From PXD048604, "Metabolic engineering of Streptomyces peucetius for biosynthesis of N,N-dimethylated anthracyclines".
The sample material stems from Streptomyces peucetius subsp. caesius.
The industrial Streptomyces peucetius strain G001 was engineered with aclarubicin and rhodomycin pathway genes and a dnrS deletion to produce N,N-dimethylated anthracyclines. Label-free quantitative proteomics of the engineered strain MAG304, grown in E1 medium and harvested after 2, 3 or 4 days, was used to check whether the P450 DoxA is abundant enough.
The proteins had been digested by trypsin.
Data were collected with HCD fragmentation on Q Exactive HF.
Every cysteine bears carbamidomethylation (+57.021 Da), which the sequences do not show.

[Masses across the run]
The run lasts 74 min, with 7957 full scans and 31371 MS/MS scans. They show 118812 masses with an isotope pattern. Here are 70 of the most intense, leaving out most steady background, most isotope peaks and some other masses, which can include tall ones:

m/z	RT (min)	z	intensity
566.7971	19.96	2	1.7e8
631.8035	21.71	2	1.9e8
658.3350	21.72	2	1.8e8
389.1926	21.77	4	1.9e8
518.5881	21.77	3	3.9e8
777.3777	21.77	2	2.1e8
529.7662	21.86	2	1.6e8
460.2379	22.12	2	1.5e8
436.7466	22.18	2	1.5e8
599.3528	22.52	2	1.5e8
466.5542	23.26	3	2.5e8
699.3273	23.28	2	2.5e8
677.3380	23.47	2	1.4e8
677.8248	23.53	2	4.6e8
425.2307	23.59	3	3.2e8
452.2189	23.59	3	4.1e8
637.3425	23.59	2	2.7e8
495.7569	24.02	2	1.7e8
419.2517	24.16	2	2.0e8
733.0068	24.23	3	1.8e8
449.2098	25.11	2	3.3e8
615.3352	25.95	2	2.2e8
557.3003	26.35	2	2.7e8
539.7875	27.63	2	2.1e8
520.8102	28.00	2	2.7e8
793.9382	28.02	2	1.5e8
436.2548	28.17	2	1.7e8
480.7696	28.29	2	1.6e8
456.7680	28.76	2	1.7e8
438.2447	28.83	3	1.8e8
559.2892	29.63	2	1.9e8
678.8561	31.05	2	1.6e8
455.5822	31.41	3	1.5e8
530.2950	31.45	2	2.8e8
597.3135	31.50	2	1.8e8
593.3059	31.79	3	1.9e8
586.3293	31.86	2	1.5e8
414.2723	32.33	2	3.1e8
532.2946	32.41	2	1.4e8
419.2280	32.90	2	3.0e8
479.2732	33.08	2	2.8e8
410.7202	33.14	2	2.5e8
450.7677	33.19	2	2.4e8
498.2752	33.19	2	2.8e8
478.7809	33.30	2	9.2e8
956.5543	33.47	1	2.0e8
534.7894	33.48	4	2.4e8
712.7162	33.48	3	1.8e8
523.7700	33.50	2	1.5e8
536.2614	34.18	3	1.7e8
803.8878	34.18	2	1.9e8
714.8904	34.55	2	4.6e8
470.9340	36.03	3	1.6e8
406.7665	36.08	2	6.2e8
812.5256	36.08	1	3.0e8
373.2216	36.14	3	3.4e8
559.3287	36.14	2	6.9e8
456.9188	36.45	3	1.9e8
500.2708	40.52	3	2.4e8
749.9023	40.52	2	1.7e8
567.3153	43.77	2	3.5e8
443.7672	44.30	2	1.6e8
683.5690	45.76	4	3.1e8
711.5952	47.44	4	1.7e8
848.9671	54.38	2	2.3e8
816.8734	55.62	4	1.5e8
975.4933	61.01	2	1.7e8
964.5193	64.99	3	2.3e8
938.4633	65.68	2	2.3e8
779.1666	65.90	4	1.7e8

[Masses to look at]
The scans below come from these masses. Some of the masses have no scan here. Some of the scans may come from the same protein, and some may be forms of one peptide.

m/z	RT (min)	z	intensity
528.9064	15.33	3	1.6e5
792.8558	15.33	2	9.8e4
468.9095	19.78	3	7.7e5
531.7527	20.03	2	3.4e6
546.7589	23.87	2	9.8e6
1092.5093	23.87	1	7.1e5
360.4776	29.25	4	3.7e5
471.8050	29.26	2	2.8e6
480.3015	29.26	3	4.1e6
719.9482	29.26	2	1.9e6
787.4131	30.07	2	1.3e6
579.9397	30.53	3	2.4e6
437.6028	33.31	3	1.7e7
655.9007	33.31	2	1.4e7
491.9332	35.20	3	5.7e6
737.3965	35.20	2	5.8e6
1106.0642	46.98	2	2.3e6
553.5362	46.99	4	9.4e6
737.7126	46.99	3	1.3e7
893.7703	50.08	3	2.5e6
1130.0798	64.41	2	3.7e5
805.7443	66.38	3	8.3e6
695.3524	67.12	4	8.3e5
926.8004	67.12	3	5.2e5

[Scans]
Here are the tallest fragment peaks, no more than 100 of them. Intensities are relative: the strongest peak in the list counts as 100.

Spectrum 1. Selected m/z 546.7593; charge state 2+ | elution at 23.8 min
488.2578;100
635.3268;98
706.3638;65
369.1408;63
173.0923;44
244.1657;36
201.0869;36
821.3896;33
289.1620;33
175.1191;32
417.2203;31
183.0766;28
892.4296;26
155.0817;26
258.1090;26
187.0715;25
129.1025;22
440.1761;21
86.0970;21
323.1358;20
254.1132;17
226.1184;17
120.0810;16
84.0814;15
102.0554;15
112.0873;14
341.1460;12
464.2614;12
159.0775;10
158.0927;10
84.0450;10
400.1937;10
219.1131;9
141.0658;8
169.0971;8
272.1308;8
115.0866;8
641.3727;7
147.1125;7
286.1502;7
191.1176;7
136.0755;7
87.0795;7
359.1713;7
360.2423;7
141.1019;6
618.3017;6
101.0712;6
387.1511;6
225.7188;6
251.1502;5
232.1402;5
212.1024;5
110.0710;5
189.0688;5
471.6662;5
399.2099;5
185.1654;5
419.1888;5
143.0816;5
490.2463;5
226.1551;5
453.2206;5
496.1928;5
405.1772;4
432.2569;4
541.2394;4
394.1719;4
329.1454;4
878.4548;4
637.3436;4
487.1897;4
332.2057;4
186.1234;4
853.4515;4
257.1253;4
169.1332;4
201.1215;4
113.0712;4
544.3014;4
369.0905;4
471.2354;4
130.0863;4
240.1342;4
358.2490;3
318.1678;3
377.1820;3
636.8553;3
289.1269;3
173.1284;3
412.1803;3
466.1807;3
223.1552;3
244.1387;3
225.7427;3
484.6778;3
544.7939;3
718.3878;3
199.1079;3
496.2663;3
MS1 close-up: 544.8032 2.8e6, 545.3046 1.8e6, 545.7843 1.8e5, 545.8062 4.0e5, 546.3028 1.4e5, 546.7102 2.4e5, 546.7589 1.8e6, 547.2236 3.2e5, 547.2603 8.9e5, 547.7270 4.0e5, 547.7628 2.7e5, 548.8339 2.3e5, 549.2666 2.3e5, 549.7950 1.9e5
Annotation: y1 +R (175.1191); y2 +G (232.1402); y3 +G (289.1620); y4 +Q (417.2203); y5 +A (488.2578); y6 +F (635.3268); y6++ (318.1678); y7 +A (706.3638); y8 +D (821.3896); y9 +A (892.4296); b2 +EA (201.0869); b4 +AD (387.1511); y1-NH3 (158.0927); y4-H2O (399.2099); y4-NH3 (400.1937); y5-NH3 (471.2354); y6-NH3 (618.3017); b2-H2O (183.0766); b3-H2O (254.1132); b4-H2O (369.1408); b5-H2O (440.1761); a1 (102.0554); a2 (173.0923); AA-CO internal (115.0866); AA internal (143.0816); AD-CO internal (159.0775); AD internal (187.0715); AF-CO internal (191.1176); AF internal (219.1131); AQG internal (257.1253); AAD internal (258.1090); AADA internal (329.1454); ADAF internal (405.1772); E-H2O immonium (84.0450); Q immonium (101.0712); R-NH3 immonium (112.0873); F immonium (120.0810)
Shortlist:
1) EAADAFAQGGR (prob. 0.99)

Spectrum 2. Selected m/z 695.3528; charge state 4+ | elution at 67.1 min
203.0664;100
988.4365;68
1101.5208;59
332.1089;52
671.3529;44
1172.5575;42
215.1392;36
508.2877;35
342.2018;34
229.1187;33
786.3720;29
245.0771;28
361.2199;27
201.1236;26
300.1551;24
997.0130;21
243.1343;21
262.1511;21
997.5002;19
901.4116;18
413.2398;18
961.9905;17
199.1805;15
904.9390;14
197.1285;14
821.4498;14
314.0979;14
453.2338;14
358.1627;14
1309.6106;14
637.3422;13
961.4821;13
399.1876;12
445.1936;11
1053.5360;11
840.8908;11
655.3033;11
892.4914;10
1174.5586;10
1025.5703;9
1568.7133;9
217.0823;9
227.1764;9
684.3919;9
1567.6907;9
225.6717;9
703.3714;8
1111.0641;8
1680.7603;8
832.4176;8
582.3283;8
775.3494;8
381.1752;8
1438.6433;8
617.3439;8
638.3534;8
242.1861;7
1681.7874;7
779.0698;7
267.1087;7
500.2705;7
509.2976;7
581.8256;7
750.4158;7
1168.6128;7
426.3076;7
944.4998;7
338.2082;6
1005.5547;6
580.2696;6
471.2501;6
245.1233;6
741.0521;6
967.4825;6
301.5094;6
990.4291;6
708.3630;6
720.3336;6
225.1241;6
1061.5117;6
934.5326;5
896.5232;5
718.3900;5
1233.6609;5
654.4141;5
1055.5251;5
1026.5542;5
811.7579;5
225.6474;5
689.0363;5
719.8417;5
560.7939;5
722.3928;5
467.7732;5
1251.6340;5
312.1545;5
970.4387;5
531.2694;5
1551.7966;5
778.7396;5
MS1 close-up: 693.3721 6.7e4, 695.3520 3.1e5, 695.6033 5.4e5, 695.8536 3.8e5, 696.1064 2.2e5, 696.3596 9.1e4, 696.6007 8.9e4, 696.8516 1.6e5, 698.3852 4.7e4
Annotation: y2 +SR (262.1511); y3 +V (361.2199); y4 +F (508.2877); y5 +Y (671.3529); y6 +D (786.3720); y7 +D (901.4116); y8 +S (988.4365); y9 +L (1101.5208); y10 +A (1172.5575); y11 +H (1309.6106); y11++ (655.3033); y12 +E (1438.6433); y12++ (719.8417); y13 +E (1567.6907); y14 +L (1680.7603); y14++ (840.8908); y15++ +K (904.9390); y16++ +L (961.4821); y18++ +IA (1053.5360); y19++ +D (1111.0641); y19+++ (741.0521); y20+++ +L (778.7396); b2 +SD (203.0664); b3 +E (332.1089); b4 +L (445.1936); b18++ (997.0130); y2-NH3 (245.1233); y8-H2O (970.4387); y13-H2O++ (775.3494); b3-H2O (314.0979); LL-CO internal (199.1805); LS internal (201.1236); EL-CO internal (215.1392); DE-CO internal (217.0823); EL-H2O internal (225.1241); LL internal (227.1764); LD internal (229.1187); LK internal (242.1861); EL internal (243.1343); DE internal (245.0771); EH internal (267.1087); DIA internal (300.1551); LLD internal (342.2018); DEL internal (358.1627); LDIA internal (413.2398); IALK internal (426.3076); KLEE internal (500.2705); y20+++ isotope (779.0698); y16++ isotope (961.9905)
Shortlist:
1) SDELLDIALKLEEHALSDDYFVSR (prob. 0.99)

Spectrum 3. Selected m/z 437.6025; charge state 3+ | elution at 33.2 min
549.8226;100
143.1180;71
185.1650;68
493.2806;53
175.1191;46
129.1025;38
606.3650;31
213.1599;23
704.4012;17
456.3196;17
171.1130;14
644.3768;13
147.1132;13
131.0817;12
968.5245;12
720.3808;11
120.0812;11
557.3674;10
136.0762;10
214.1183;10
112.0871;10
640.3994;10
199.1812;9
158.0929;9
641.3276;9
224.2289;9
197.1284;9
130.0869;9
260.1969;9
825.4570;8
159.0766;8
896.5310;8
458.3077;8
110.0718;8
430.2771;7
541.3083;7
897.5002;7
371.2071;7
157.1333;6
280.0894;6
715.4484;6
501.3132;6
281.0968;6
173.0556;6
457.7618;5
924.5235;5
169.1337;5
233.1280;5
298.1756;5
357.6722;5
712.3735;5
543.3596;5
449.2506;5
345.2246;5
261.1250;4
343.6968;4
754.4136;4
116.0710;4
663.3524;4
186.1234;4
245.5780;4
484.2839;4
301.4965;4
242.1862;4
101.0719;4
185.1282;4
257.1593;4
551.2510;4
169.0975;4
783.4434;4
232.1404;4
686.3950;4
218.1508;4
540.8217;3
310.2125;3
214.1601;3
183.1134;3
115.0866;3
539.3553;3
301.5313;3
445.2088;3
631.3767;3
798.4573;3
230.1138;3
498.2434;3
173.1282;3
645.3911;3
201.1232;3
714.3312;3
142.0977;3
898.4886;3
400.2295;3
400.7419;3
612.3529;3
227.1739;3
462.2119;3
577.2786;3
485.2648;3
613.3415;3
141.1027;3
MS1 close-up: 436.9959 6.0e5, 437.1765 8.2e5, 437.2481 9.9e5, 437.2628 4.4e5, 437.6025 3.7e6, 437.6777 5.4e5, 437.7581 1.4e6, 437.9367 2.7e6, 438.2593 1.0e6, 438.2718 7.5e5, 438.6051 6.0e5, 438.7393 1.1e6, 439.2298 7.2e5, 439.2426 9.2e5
Annotation: y1 +R (175.1191); y3 +AV (345.2246); y4 +I (458.3077); y6 +GE (644.3768); y7++ +R (400.7419); y8++ +N (457.7618); y9++ +A (493.2806); y10++ +I (549.8226); y11++ +L (606.3650); b2 +VL (213.1599); y1-NH3 (158.0929); y2-NH3 (257.1593); y7-NH3 (783.4434); y8-NH3++ (449.2506); y9-NH3 (968.5245); y10-H2O++ (540.8217); y10-NH3++ (541.3083); a2 (185.1650); AV-CO internal (143.1180); IA-CO internal (157.1333); AV internal (171.1130); IA internal (185.1282); LI-CO internal (199.1812); LI internal (227.1739); R-NH3 immonium (112.0871)
Shortlist:
1) VLIANRGEIAVR (prob. 0.99)

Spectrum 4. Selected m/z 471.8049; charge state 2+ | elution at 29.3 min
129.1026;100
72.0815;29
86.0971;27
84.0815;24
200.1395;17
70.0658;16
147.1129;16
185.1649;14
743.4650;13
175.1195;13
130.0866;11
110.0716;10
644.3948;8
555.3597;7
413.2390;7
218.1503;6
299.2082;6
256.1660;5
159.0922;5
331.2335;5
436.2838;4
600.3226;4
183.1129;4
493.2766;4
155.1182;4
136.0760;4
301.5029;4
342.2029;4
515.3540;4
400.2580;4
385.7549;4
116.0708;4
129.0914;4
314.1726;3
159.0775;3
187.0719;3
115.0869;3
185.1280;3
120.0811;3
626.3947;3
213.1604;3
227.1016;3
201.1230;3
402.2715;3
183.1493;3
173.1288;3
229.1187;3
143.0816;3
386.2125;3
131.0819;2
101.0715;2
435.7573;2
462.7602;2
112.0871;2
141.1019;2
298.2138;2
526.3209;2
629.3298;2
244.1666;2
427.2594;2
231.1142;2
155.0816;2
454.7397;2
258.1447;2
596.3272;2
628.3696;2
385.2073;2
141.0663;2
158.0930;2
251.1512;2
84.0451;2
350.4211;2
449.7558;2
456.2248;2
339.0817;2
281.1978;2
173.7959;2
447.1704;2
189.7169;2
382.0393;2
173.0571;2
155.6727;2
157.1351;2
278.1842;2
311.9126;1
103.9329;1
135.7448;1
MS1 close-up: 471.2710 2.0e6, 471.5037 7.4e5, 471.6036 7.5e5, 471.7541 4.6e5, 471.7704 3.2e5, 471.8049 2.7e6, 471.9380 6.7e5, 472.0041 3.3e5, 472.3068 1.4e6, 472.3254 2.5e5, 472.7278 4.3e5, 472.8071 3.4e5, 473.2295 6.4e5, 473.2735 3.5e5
Annotation: y1 +K (147.1129); y2 +A (218.1503); y3 +L (331.2335); y4 +A (402.2715); y5 +I (515.3540); y6 +E (644.3948); y7 +V (743.4650); y8++ +K (436.2838); b2 +AK (200.1395); b3 +V (299.2082); y1-H2O (129.1026); y1-NH3 (130.0866); y2-NH3 (201.1230); b2-NH3 (183.1129); b3-H2O (281.1978); ALA internal (256.1660); IAL internal (298.2138); EIA internal (314.1726); VEI internal (342.2029); VEIA internal (413.2390); V immonium (72.0815); E-H2O immonium (84.0451); K-NH3 immonium (84.0815); L/I immonium (86.0971)
Shortlist:
1) AKVEIALAK (prob. 0.99)

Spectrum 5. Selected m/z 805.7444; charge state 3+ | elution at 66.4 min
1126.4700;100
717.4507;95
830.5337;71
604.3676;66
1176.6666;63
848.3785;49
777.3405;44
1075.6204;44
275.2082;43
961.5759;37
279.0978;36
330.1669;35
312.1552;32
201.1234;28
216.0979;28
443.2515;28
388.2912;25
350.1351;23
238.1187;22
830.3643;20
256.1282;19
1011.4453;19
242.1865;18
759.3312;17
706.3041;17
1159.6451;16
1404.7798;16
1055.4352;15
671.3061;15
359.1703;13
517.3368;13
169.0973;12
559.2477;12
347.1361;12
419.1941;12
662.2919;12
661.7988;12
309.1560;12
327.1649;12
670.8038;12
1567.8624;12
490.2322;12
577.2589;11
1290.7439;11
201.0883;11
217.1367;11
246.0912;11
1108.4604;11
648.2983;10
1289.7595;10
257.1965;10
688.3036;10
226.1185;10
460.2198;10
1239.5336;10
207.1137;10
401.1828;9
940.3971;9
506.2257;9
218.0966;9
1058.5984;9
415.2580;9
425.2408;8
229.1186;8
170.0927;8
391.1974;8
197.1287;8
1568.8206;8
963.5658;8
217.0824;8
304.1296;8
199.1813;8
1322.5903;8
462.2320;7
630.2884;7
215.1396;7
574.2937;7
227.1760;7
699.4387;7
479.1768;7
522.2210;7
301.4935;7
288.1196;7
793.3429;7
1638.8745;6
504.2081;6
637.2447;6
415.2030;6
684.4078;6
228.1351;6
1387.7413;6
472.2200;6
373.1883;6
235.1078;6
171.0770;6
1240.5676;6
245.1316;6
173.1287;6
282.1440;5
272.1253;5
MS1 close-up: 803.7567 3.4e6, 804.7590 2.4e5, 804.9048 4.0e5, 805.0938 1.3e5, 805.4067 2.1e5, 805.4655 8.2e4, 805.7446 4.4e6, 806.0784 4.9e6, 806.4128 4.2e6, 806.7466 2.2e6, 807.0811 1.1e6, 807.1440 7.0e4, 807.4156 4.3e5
Annotation: y2 +KK (275.2082); y3 +I (388.2912); y4 +E (517.3368); y5 +S (604.3676); y6 +I (717.4507); y7 +I (830.5337); y8 +M (961.5759); y9 +N (1075.6204); y10 +T (1176.6666); y11 +I (1289.7595); y12 +D (1404.7798); y14 +AY (1638.8745); b2 +PA (169.0973); b3 +G (226.1185); b4 +T (327.1649); b5 +Y (490.2322); b6 +S (577.2589); b7 +A (648.2983); b8 +E (777.3405); b9 +A (848.3785); b10 +Y (1011.4453); b11 +D (1126.4700); y2-H2O (257.1965); y6-H2O (699.4387); y9-NH3 (1058.5984); y10-NH3 (1159.6451); y12-NH3 (1387.7413); b4-H2O (309.1560); b5-H2O (472.2200); b6-H2O (559.2477); b7-H2O (630.2884); b8-H2O (759.3312); b9-H2O (830.3643); b11-H2O (1108.4604); b13-H2O (1322.5903); a5 (462.2320); IS-CO internal (173.1287); IT-H2O internal (197.1287); II-CO internal (199.1813); AE internal (201.0883); IS internal (201.1234); AY-CO internal (207.1137); IT internal (215.1396); TN internal (216.0979); SE internal (217.0824); MI-CO internal (217.1367); NM-CO internal (218.0966); II internal (227.1760); DI internal (229.1186); AY internal (235.1078); IK internal (242.1865); MI internal (245.1316); NM internal (246.0912); AEA internal (272.1253); YD internal (279.0978); SAE internal (288.1196); DIT-H2O internal (312.1552); DIT internal (330.1669); TNM internal (347.1361); AYD internal (350.1351); IISE internal (443.2515); ITNM internal (460.2198); EAYD internal (479.1768)
Shortlist:
1) PAGTYSAEAYDITNMIISEIKK (prob. 0.45)
2) APGTYSAEAYDITNMIISEIKK (prob. 0.30)

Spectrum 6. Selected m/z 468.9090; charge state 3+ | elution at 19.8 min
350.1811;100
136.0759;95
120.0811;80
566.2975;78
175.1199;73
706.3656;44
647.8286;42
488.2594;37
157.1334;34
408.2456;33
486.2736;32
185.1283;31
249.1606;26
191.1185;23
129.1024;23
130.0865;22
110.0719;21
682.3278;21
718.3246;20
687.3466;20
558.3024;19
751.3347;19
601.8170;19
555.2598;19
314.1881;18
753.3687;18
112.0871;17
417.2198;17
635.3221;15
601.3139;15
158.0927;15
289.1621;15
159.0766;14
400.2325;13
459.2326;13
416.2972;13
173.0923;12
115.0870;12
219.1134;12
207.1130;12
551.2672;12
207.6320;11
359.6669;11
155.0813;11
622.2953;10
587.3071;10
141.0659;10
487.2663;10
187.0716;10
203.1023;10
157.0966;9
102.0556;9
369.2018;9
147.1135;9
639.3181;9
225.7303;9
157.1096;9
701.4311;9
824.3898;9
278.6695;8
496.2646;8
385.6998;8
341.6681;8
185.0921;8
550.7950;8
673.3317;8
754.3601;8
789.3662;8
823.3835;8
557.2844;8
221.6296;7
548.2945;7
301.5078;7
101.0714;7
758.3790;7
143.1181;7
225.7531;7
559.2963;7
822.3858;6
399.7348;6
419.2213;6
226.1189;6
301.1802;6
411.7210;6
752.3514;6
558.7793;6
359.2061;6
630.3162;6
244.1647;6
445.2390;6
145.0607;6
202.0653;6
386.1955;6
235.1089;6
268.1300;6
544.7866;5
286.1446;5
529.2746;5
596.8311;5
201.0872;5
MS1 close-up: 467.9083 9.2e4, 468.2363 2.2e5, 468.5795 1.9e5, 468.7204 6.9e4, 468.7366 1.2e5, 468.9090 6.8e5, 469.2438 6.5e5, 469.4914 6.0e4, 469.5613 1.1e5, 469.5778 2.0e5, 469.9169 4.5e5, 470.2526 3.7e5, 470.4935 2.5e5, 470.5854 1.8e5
Against scan 1, this peptide measures about 312.20 Da heavier. Recurring here: that scan's y1, y3, y4, y5, y6 and y7.
Annotation: y1 +R (175.1199); y3 +GG (289.1621); y4 +Q (417.2198); y5 +A (488.2594); y6 +F (635.3221); y7 +A (706.3656); b2++ +RR (157.1096); b3++ +E (221.6296); b6++ +AAD (350.1811); b7++ +A (385.6998); b8++ +F (459.2326); b10++ +AQ (558.7793); y1-NH3 (158.0927); b4-NH3 (496.2646); b6-NH3 (682.3278); b6-NH3++ (341.6681); b7-NH3 (753.3687); Q immonium (101.0714); E immonium (102.0556); R-NH3 immonium (112.0871); F immonium (120.0811)
Shortlist:
1) RREAADAFAQGGR (prob. 0.99)

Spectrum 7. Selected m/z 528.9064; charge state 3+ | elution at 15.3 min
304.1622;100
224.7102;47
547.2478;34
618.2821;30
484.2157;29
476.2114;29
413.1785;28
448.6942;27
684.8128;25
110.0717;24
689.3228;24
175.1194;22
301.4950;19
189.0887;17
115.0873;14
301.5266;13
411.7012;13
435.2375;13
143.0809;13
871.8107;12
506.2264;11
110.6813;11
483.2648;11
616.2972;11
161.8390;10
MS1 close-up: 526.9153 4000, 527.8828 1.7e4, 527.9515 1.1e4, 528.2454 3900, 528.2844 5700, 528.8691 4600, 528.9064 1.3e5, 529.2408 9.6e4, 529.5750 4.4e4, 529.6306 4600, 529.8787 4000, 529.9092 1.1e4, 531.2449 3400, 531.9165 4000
Annotation: y1 +R (175.1194); y2 +E (304.1622); y4 +GD (476.2114); y5 +A (547.2478); y6 +A (618.2821); y7 +A (689.3228); y13++ (684.8128); b7++ (413.1785); b8++ +A (448.6942); b9++ +A (484.2157); a2 (189.0887); AA-CO internal (115.0873); AA internal (143.0809); H immonium (110.0717)
Shortlist:
1) SEHDREAAAAAGDER (prob. 0.99)

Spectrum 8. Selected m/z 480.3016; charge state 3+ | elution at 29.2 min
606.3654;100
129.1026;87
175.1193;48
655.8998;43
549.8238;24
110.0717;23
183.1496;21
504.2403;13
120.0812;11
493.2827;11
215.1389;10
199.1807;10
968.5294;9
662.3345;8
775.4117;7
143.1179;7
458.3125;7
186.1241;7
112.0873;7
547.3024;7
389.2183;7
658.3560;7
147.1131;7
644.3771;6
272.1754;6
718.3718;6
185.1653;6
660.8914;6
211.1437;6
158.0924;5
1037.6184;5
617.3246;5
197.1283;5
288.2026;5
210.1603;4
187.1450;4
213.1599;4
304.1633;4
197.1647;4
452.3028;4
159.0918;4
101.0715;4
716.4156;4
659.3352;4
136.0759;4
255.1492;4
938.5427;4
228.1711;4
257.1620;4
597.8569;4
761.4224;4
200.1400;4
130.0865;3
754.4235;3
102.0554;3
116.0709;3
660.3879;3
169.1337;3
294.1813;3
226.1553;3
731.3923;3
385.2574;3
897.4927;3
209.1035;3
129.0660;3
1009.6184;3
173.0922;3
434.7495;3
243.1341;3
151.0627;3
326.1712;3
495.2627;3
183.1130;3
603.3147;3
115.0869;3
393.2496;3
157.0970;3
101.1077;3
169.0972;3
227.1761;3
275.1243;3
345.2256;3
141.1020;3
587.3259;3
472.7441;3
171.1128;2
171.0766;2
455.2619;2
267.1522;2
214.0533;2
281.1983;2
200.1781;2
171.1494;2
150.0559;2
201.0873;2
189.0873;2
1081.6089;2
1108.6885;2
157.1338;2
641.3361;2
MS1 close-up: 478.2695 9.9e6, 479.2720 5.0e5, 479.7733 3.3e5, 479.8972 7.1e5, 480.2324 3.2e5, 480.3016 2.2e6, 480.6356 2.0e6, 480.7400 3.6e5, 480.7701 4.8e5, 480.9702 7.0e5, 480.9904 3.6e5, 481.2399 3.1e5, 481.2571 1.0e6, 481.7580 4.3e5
Against scan 3, this peptide measures about 128.10 Da heavier. Shared peaks include that scan's y1, y3, y4, y6, y9++, y10++ and y11++.
Annotation: y1 +R (175.1193); y3 +AV (345.2256); y4 +I (458.3125); y5++ +E (294.1813); y6 +G (644.3771); y9++ +ANR (493.2827); y10++ +I (549.8238); y11++ +L (606.3654); y12++ +V (655.8998); b2 +KV (228.1711); y1-NH3 (158.0924); y2-NH3 (257.1620); y8-NH3 (897.4927); y9-NH3 (968.5294); y10-NH3 (1081.6089); y11-NH3++ (597.8569); b2-H2O (210.1603); b2-NH3 (211.1437); a1 (101.1077); a2 (200.1781); E immonium (102.0554); R-NH3 immonium (112.0873)
Shortlist:
1) KVLIANRGEIAVR (prob. 0.99)

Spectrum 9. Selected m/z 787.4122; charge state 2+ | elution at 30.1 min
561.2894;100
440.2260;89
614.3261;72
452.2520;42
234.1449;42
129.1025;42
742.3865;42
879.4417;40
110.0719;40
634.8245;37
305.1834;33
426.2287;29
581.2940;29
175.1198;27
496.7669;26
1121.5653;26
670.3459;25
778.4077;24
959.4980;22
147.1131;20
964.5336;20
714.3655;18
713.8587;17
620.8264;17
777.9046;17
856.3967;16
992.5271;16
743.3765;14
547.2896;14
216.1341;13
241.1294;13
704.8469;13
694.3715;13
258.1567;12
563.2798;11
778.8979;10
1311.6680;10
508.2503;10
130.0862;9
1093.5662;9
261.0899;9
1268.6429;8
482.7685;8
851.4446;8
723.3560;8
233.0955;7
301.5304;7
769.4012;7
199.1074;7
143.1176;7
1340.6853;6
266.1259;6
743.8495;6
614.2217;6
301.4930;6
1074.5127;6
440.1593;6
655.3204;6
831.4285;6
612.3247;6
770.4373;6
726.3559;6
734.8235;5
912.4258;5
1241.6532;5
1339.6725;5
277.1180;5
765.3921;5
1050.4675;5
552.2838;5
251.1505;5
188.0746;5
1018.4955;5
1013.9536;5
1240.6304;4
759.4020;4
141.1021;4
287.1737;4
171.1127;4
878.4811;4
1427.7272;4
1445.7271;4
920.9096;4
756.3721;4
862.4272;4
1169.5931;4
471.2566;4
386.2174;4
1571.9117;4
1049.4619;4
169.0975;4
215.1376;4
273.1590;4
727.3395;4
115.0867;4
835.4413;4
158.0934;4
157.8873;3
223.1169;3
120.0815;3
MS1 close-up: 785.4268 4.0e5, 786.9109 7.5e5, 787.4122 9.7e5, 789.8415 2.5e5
Annotation: y1 +K (147.1131); y2 +S (234.1449); y3 +A (305.1834); y4 +F (452.2520); y5 +E (581.2940); y6 +I (694.3715); y7 +H (831.4285); y9 +GA (959.4980); y10 +D (1074.5127); b2 +TR (258.1567); b3 +Q (386.2174); b5 +LD (614.3261); b7 +GA (742.3865); b8 +H (879.4417); b8++ (440.2260); b9 +I (992.5271); b9++ (496.7669); b10 +E (1121.5653); b10++ (561.2894); b11 +F (1268.6429); b11++ (634.8245); b12 +A (1339.6725); b12++ (670.3459); b13++ +S (713.8587); y1-H2O (129.1025); y1-NH3 (130.0862); y2-H2O (216.1341); y3-H2O (287.1737); y5-H2O (563.2798); y11-H2O (1169.5931); b2-NH3 (241.1294); b8-NH3 (862.4272); b10-H2O++ (552.2838); b13-H2O++ (704.8469); a8 (851.4446); a9 (964.5336); prec-H2O++ (777.9046); prec-NH3++ (778.4077); HI internal (251.1505); GAH internal (266.1259); EF internal (277.1180); H immonium (110.0719); F immonium (120.0815); b13++ isotope (714.3655); b12 isotope (1340.6853)
Shortlist:
1) TRQLDGAHIEFASK isolated at M+1 (prob. 0.99)

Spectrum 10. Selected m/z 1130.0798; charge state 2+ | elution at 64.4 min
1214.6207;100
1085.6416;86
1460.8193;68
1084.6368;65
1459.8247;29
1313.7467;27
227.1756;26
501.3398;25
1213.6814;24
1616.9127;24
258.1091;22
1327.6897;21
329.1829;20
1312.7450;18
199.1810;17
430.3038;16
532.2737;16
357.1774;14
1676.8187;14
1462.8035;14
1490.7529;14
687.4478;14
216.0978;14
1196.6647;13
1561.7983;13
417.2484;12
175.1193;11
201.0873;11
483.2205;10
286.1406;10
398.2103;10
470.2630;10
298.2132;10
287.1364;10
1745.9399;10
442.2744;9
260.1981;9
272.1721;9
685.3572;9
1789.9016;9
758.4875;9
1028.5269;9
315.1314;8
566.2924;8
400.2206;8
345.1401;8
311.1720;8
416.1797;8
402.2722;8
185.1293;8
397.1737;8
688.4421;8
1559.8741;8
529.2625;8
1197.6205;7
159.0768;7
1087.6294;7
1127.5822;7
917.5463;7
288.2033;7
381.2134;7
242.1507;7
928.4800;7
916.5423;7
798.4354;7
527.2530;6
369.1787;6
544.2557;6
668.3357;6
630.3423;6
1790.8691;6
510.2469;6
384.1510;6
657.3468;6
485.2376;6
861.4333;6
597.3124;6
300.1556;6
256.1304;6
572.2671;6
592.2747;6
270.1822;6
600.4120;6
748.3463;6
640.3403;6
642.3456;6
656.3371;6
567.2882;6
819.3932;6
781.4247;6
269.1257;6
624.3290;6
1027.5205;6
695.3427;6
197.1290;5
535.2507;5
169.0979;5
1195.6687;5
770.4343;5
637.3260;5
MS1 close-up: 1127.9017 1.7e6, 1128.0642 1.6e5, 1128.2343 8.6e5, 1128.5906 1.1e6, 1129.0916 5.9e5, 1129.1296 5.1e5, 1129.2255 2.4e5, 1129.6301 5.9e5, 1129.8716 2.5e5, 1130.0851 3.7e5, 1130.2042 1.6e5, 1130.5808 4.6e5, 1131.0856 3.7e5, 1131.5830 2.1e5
Annotation: y1 +R (175.1193); y2 +L (288.2033); y3 +E (417.2484); y4 +D (532.2737); y6 +TD (748.3463); y7 +L (861.4333); y11 (1327.6897); y12 +Y (1490.7529); y13 +A (1561.7983); y14 +D (1676.8187); y15 +L (1789.9016); b2 +AE (201.0873); b3 +G (258.1091); b4 +V (357.1774); b5 +I (470.2630); y3-NH3 (400.2206); a4 (329.1829); GVI internal (270.1822); EGV internal (286.1406); LDA internal (300.1556)
Shortlist:
1) AEGVILDAYLPQQLTDDELR (prob. 0.99)
Another precursor seems to contribute: LLASQEGVFVEPASAASVAGLLK (2+), giving b2 (227.1756); y2 (260.1981); b3 (298.2132); y4 (430.3038); y5 (501.3398); y6 (600.4120); b6 (642.3456); b8 (798.4354); y10 (916.5423); y12 (1084.6368); y13 (1213.6814); y14 (1312.7450); y15 (1459.8247)

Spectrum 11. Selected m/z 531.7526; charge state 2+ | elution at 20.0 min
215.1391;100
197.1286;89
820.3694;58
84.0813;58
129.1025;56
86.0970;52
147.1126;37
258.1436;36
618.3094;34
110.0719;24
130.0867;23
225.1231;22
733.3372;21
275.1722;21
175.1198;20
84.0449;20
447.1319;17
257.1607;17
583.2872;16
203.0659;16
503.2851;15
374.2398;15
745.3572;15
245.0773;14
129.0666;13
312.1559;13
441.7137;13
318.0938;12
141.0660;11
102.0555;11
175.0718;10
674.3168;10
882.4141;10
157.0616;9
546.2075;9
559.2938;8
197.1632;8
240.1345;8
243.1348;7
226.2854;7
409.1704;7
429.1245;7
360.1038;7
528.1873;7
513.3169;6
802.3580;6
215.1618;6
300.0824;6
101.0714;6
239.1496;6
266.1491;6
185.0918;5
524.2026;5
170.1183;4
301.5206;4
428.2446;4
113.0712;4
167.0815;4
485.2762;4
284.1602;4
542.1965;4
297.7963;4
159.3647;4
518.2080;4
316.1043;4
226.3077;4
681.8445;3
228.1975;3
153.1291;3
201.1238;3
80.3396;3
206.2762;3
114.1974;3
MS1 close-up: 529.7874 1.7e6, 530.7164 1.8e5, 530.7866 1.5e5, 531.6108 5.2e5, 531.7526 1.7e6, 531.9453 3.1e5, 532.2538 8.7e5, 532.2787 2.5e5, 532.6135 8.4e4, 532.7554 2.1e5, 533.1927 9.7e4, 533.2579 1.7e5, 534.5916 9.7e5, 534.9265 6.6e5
Annotation: y1 +K (147.1126); y2 +Q (275.1722); y3 +V (374.2398); y4 +E (503.2851); y5 +D (618.3094); y6 +D (733.3372); y7 +S (820.3694); b2 +EL (243.1348); y1-H2O (129.1025); y1-NH3 (130.0867); y2-H2O (257.1607); y2-NH3 (258.1436); y4-H2O (485.2762); y7-H2O (802.3580); b2-H2O (225.1231); b3-H2O (312.1559); a1 (102.0555); a2 (215.1391); SD-CO internal (175.0718); LS internal (201.1238); SD internal (203.0659); DE internal (245.0773); SDD-H2O internal (300.0824); SDD internal (318.0938); DDE internal (360.1038); E-H2O immonium (84.0449); K-NH3 immonium (84.0813); L/I immonium (86.0970); Q immonium (101.0714)
Shortlist:
1) ELSDDEVQK (prob. 0.99)

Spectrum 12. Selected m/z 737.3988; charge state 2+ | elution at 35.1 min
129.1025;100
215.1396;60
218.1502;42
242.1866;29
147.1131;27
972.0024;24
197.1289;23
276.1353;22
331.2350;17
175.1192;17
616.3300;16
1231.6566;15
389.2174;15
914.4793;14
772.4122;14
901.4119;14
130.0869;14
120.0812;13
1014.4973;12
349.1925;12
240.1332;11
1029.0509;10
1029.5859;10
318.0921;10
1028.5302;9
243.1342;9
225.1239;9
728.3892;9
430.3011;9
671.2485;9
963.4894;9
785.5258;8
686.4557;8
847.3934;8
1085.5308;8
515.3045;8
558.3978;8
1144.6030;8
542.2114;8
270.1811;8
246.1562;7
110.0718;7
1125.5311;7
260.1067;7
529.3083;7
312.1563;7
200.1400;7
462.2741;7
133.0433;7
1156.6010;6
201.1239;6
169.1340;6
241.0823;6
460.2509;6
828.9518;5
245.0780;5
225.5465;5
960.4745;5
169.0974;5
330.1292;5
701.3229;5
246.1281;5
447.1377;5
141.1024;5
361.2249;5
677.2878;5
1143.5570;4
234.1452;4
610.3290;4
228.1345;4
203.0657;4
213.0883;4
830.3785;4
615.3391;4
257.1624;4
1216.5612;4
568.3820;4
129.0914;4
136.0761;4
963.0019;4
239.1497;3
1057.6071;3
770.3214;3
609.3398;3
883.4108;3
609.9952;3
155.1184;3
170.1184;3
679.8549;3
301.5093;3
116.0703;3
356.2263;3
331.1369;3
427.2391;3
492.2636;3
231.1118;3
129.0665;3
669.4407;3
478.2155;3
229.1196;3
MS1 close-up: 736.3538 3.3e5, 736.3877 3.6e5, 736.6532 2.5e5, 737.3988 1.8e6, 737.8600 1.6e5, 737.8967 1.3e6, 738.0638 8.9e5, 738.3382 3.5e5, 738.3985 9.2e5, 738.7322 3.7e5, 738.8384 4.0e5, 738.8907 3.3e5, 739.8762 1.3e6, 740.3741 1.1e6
Against scan 11, this peptide measures about 411.29 Da heavier. The peaks in common include scan 11's b2 and y1. Shifted by that mass: scan 11's y2 to 686.4557 (y6 here), y3 to 785.5258 (y7 here), y5 to 1029.5859 (y9 here), y7 to 1231.6566 (y11 here).
Annotation: y1 +K (147.1131); y2 +A (218.1502); y3 +I (331.2350); y4 +V (430.3011); y5 +K (558.3978); y6 +Q (686.4557); y7 +V (785.5258); y9 +DE (1029.5859); y9++ (515.3045); y11 +SD (1231.6566); y11++ (616.3300); b2 +EL (243.1342); b10 (1143.5570); y1-H2O (129.1025); y1-NH3 (130.0869); y2-H2O (200.1400); y2-NH3 (201.1239); b2-H2O (225.1239); b3-H2O (312.1563); b5-H2O (542.2114); b6-H2O (671.2485); b7-H2O (770.3214); a2 (215.1396); prec-H2O++ (728.3892); SDD internal (318.0921); SDDE internal (447.1377)
Shortlist:
1) ELSDDEVQKVIAK (prob. 0.99)

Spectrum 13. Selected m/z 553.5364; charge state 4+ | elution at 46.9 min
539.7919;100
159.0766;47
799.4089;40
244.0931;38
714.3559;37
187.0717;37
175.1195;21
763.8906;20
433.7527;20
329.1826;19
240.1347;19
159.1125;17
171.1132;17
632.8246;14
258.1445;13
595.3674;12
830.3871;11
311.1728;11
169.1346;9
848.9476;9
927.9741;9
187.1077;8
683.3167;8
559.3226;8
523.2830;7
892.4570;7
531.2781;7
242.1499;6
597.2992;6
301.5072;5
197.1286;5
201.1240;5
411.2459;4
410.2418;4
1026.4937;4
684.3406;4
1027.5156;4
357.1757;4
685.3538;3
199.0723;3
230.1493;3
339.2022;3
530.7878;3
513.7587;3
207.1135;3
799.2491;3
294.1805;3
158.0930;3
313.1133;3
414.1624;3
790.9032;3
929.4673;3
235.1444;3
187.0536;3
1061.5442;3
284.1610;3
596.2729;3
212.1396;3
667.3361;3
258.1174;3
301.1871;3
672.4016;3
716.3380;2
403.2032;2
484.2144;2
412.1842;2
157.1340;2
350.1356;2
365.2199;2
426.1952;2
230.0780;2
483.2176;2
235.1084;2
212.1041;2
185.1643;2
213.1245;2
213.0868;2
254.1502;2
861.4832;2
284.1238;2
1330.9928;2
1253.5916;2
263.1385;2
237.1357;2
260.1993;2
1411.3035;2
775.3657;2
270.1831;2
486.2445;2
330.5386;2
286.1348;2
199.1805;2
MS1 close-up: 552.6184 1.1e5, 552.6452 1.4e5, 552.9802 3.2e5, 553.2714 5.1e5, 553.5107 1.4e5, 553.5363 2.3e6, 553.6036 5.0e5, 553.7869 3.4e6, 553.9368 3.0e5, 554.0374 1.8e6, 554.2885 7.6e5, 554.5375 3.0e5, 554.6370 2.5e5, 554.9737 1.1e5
Annotation: y1 +R (175.1195); y3 +HV (411.2459); y5 +AL (595.3674); y7++ +RD (433.7527); y9++ +PD (539.7919); y10++ +D (597.2992); y11++ +A (632.8246); y12++ +Y (714.3559); y13++ +V (763.8906); y14++ +A (799.4089); y15++ +V (848.9476); y16++ +S (892.4570); y17++ +A (927.9741); b2 +DA (187.0717); b3 +G (244.0931); b4 +I (357.1757); b8 (685.3538); y1-NH3 (158.0930); y9-NH3 (1061.5442); y9-H2O++ (530.7878); y9-NH3++ (531.2781); y14-NH3++ (790.9032); b8-H2O (667.3361); b10-H2O (929.4673); a2 (159.0766); a4 (329.1826); SV-CO internal (159.1125); GI internal (171.1132); SV internal (187.1077); YA-CO internal (207.1135); DP internal (213.0868); YA internal (235.1084); VY-CO internal (235.1444); HV internal (237.1357); ASV-H2O internal (240.1347); AGI internal (242.1499); ASV internal (258.1445); VY internal (263.1385); VAV internal (270.1831); ADP internal (284.1238); YAD internal (350.1356); DPDR internal (484.2144)
Shortlist:
1) DAGIASVAVYADPDRDALHVR (prob. 0.99)

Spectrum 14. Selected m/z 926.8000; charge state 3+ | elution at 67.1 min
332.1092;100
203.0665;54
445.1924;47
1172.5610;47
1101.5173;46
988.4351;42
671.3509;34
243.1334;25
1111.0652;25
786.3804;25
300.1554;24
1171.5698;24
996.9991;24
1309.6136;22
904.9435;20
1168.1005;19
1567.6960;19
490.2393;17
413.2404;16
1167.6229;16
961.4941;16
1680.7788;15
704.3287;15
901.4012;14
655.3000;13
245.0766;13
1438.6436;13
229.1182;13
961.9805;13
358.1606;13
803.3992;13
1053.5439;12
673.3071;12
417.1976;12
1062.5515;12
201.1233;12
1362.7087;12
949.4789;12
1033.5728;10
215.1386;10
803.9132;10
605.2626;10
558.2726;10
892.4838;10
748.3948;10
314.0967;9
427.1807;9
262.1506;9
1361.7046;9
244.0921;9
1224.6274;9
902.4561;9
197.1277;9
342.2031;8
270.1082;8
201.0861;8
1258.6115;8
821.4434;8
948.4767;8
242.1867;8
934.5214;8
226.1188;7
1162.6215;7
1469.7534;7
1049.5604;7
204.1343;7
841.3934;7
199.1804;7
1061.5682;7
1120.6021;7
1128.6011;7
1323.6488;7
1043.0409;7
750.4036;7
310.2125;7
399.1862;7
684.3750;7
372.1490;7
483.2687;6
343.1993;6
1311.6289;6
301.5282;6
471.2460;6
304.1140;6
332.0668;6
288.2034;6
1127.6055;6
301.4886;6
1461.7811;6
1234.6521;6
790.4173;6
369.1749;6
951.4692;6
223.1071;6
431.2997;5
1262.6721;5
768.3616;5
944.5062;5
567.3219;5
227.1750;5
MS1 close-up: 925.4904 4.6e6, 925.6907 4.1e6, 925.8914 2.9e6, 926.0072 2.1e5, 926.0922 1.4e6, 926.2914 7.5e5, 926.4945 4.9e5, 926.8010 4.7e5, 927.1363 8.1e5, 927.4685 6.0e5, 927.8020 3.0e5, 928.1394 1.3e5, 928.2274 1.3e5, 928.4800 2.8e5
Same neutral mass as scan 2, at another charge and at about the same time. The peaks in common include scan 2's y11++, y12, y13, y14, y15++, y16++, y18++ and y19++.
Annotation: y2 +SR (262.1506); y5 +YFV (671.3509); y7 +DD (901.4012); y8 +S (988.4351); y9 +L (1101.5173); y10 +A (1172.5610); y11 +H (1309.6136); y11++ (655.3000); y12 +E (1438.6436); y13 +E (1567.6960); y14 +L (1680.7788); y15++ +K (904.9435); y16++ +L (961.4941); y18++ +IA (1053.5439); y19++ +D (1111.0652); y20++ +L (1167.6229); b2 +SD (203.0665); b3 +E (332.1092); b4 +L (445.1924); b5 +L (558.2726); b6 +D (673.3071); b7 +I (786.3804); b13 (1469.7534); b14++ +H (803.9132); b18++ (996.9991); y6-H2O (768.3616); b3-H2O (314.0967); b4-H2O (427.1807); a3 (304.1140); a4 (417.1976); LL-CO internal (199.1804); LS internal (201.1233); EL-CO internal (215.1386); LL internal (227.1750); LD internal (229.1182); LK internal (242.1867); EL internal (243.1334); DE internal (245.0766); DIA internal (300.1554); LLD internal (342.2031); DEL internal (358.1606); LDIA internal (413.2404); DELL internal (471.2460)
Shortlist:
1) SDELLDIALKLEEHALSDDYFVSR (prob. 0.99)

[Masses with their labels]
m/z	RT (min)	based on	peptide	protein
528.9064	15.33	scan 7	SEHDREAAAAAGDER	-
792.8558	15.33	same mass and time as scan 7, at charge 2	SEHDREAAAAAGDER	-
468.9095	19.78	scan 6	RREAADAFAQGGR	GatB/YqeY domain-containing protein (A0ABY6IC18)
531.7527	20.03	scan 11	ELSDDEVQK	GatB/YqeY domain-containing protein (A0ABY6IC18)
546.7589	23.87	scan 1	EAADAFAQGGR	GatB/YqeY domain-containing protein (A0ABY6IC18)
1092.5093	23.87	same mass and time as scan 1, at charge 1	EAADAFAQGGR	GatB/YqeY domain-containing protein (A0ABY6IC18)
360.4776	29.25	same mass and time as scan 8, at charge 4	KVLIANRGEIAVR	biotin carboxylase (A0ABY6IAS3)
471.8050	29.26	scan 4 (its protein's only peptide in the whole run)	AKVEIALAK	smpB (rests on one peptide)
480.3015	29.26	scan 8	KVLIANRGEIAVR	biotin carboxylase (A0ABY6IAS3)
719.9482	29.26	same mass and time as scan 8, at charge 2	KVLIANRGEIAVR	biotin carboxylase (A0ABY6IAS3)
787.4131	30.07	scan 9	TRQLDGAHIEFASK isolated at M+1	-
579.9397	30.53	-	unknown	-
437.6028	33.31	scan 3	VLIANRGEIAVR	biotin carboxylase (A0ABY6IAS3)
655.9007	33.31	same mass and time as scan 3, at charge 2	VLIANRGEIAVR	biotin carboxylase (A0ABY6IAS3)
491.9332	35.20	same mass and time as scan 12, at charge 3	ELSDDEVQKVIAK	GatB/YqeY domain-containing protein (A0ABY6IC18)
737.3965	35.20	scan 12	ELSDDEVQKVIAK	GatB/YqeY domain-containing protein (A0ABY6IC18)
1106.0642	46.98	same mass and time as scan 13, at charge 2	DAGIASVAVYADPDRDALHVR	biotin carboxylase (A0ABY6IAS3)
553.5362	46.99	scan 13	DAGIASVAVYADPDRDALHVR	biotin carboxylase (A0ABY6IAS3)
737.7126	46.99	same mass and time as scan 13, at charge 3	DAGIASVAVYADPDRDALHVR	biotin carboxylase (A0ABY6IAS3)
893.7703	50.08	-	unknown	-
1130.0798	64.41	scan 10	AEGVILDAYLPQQLTDDELR	GatB/YqeY domain-containing protein (A0ABY6IC18)
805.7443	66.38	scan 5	PAGTYSAEAYDITNMIISEIKK (only a guess)	-
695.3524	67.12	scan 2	SDELLDIALKLEEHALSDDYFVSR	-
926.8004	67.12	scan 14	SDELLDIALKLEEHALSDDYFVSR	-

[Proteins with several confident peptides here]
- Scans 1, 6, 10, 11 and 12: 5 peptides of GatB/YqeY domain-containing protein (OGH68_20005, A0ABY6IC18). These scans cover residues 46-58, 63-75 and 84-103 of its 154 residues.
- Scans 3, 8 and 13: 3 peptides of biotin carboxylase (OGH68_23045, A0ABY6IAS3). These scans cover residues 3-15 and 22-42 of its 583 residues.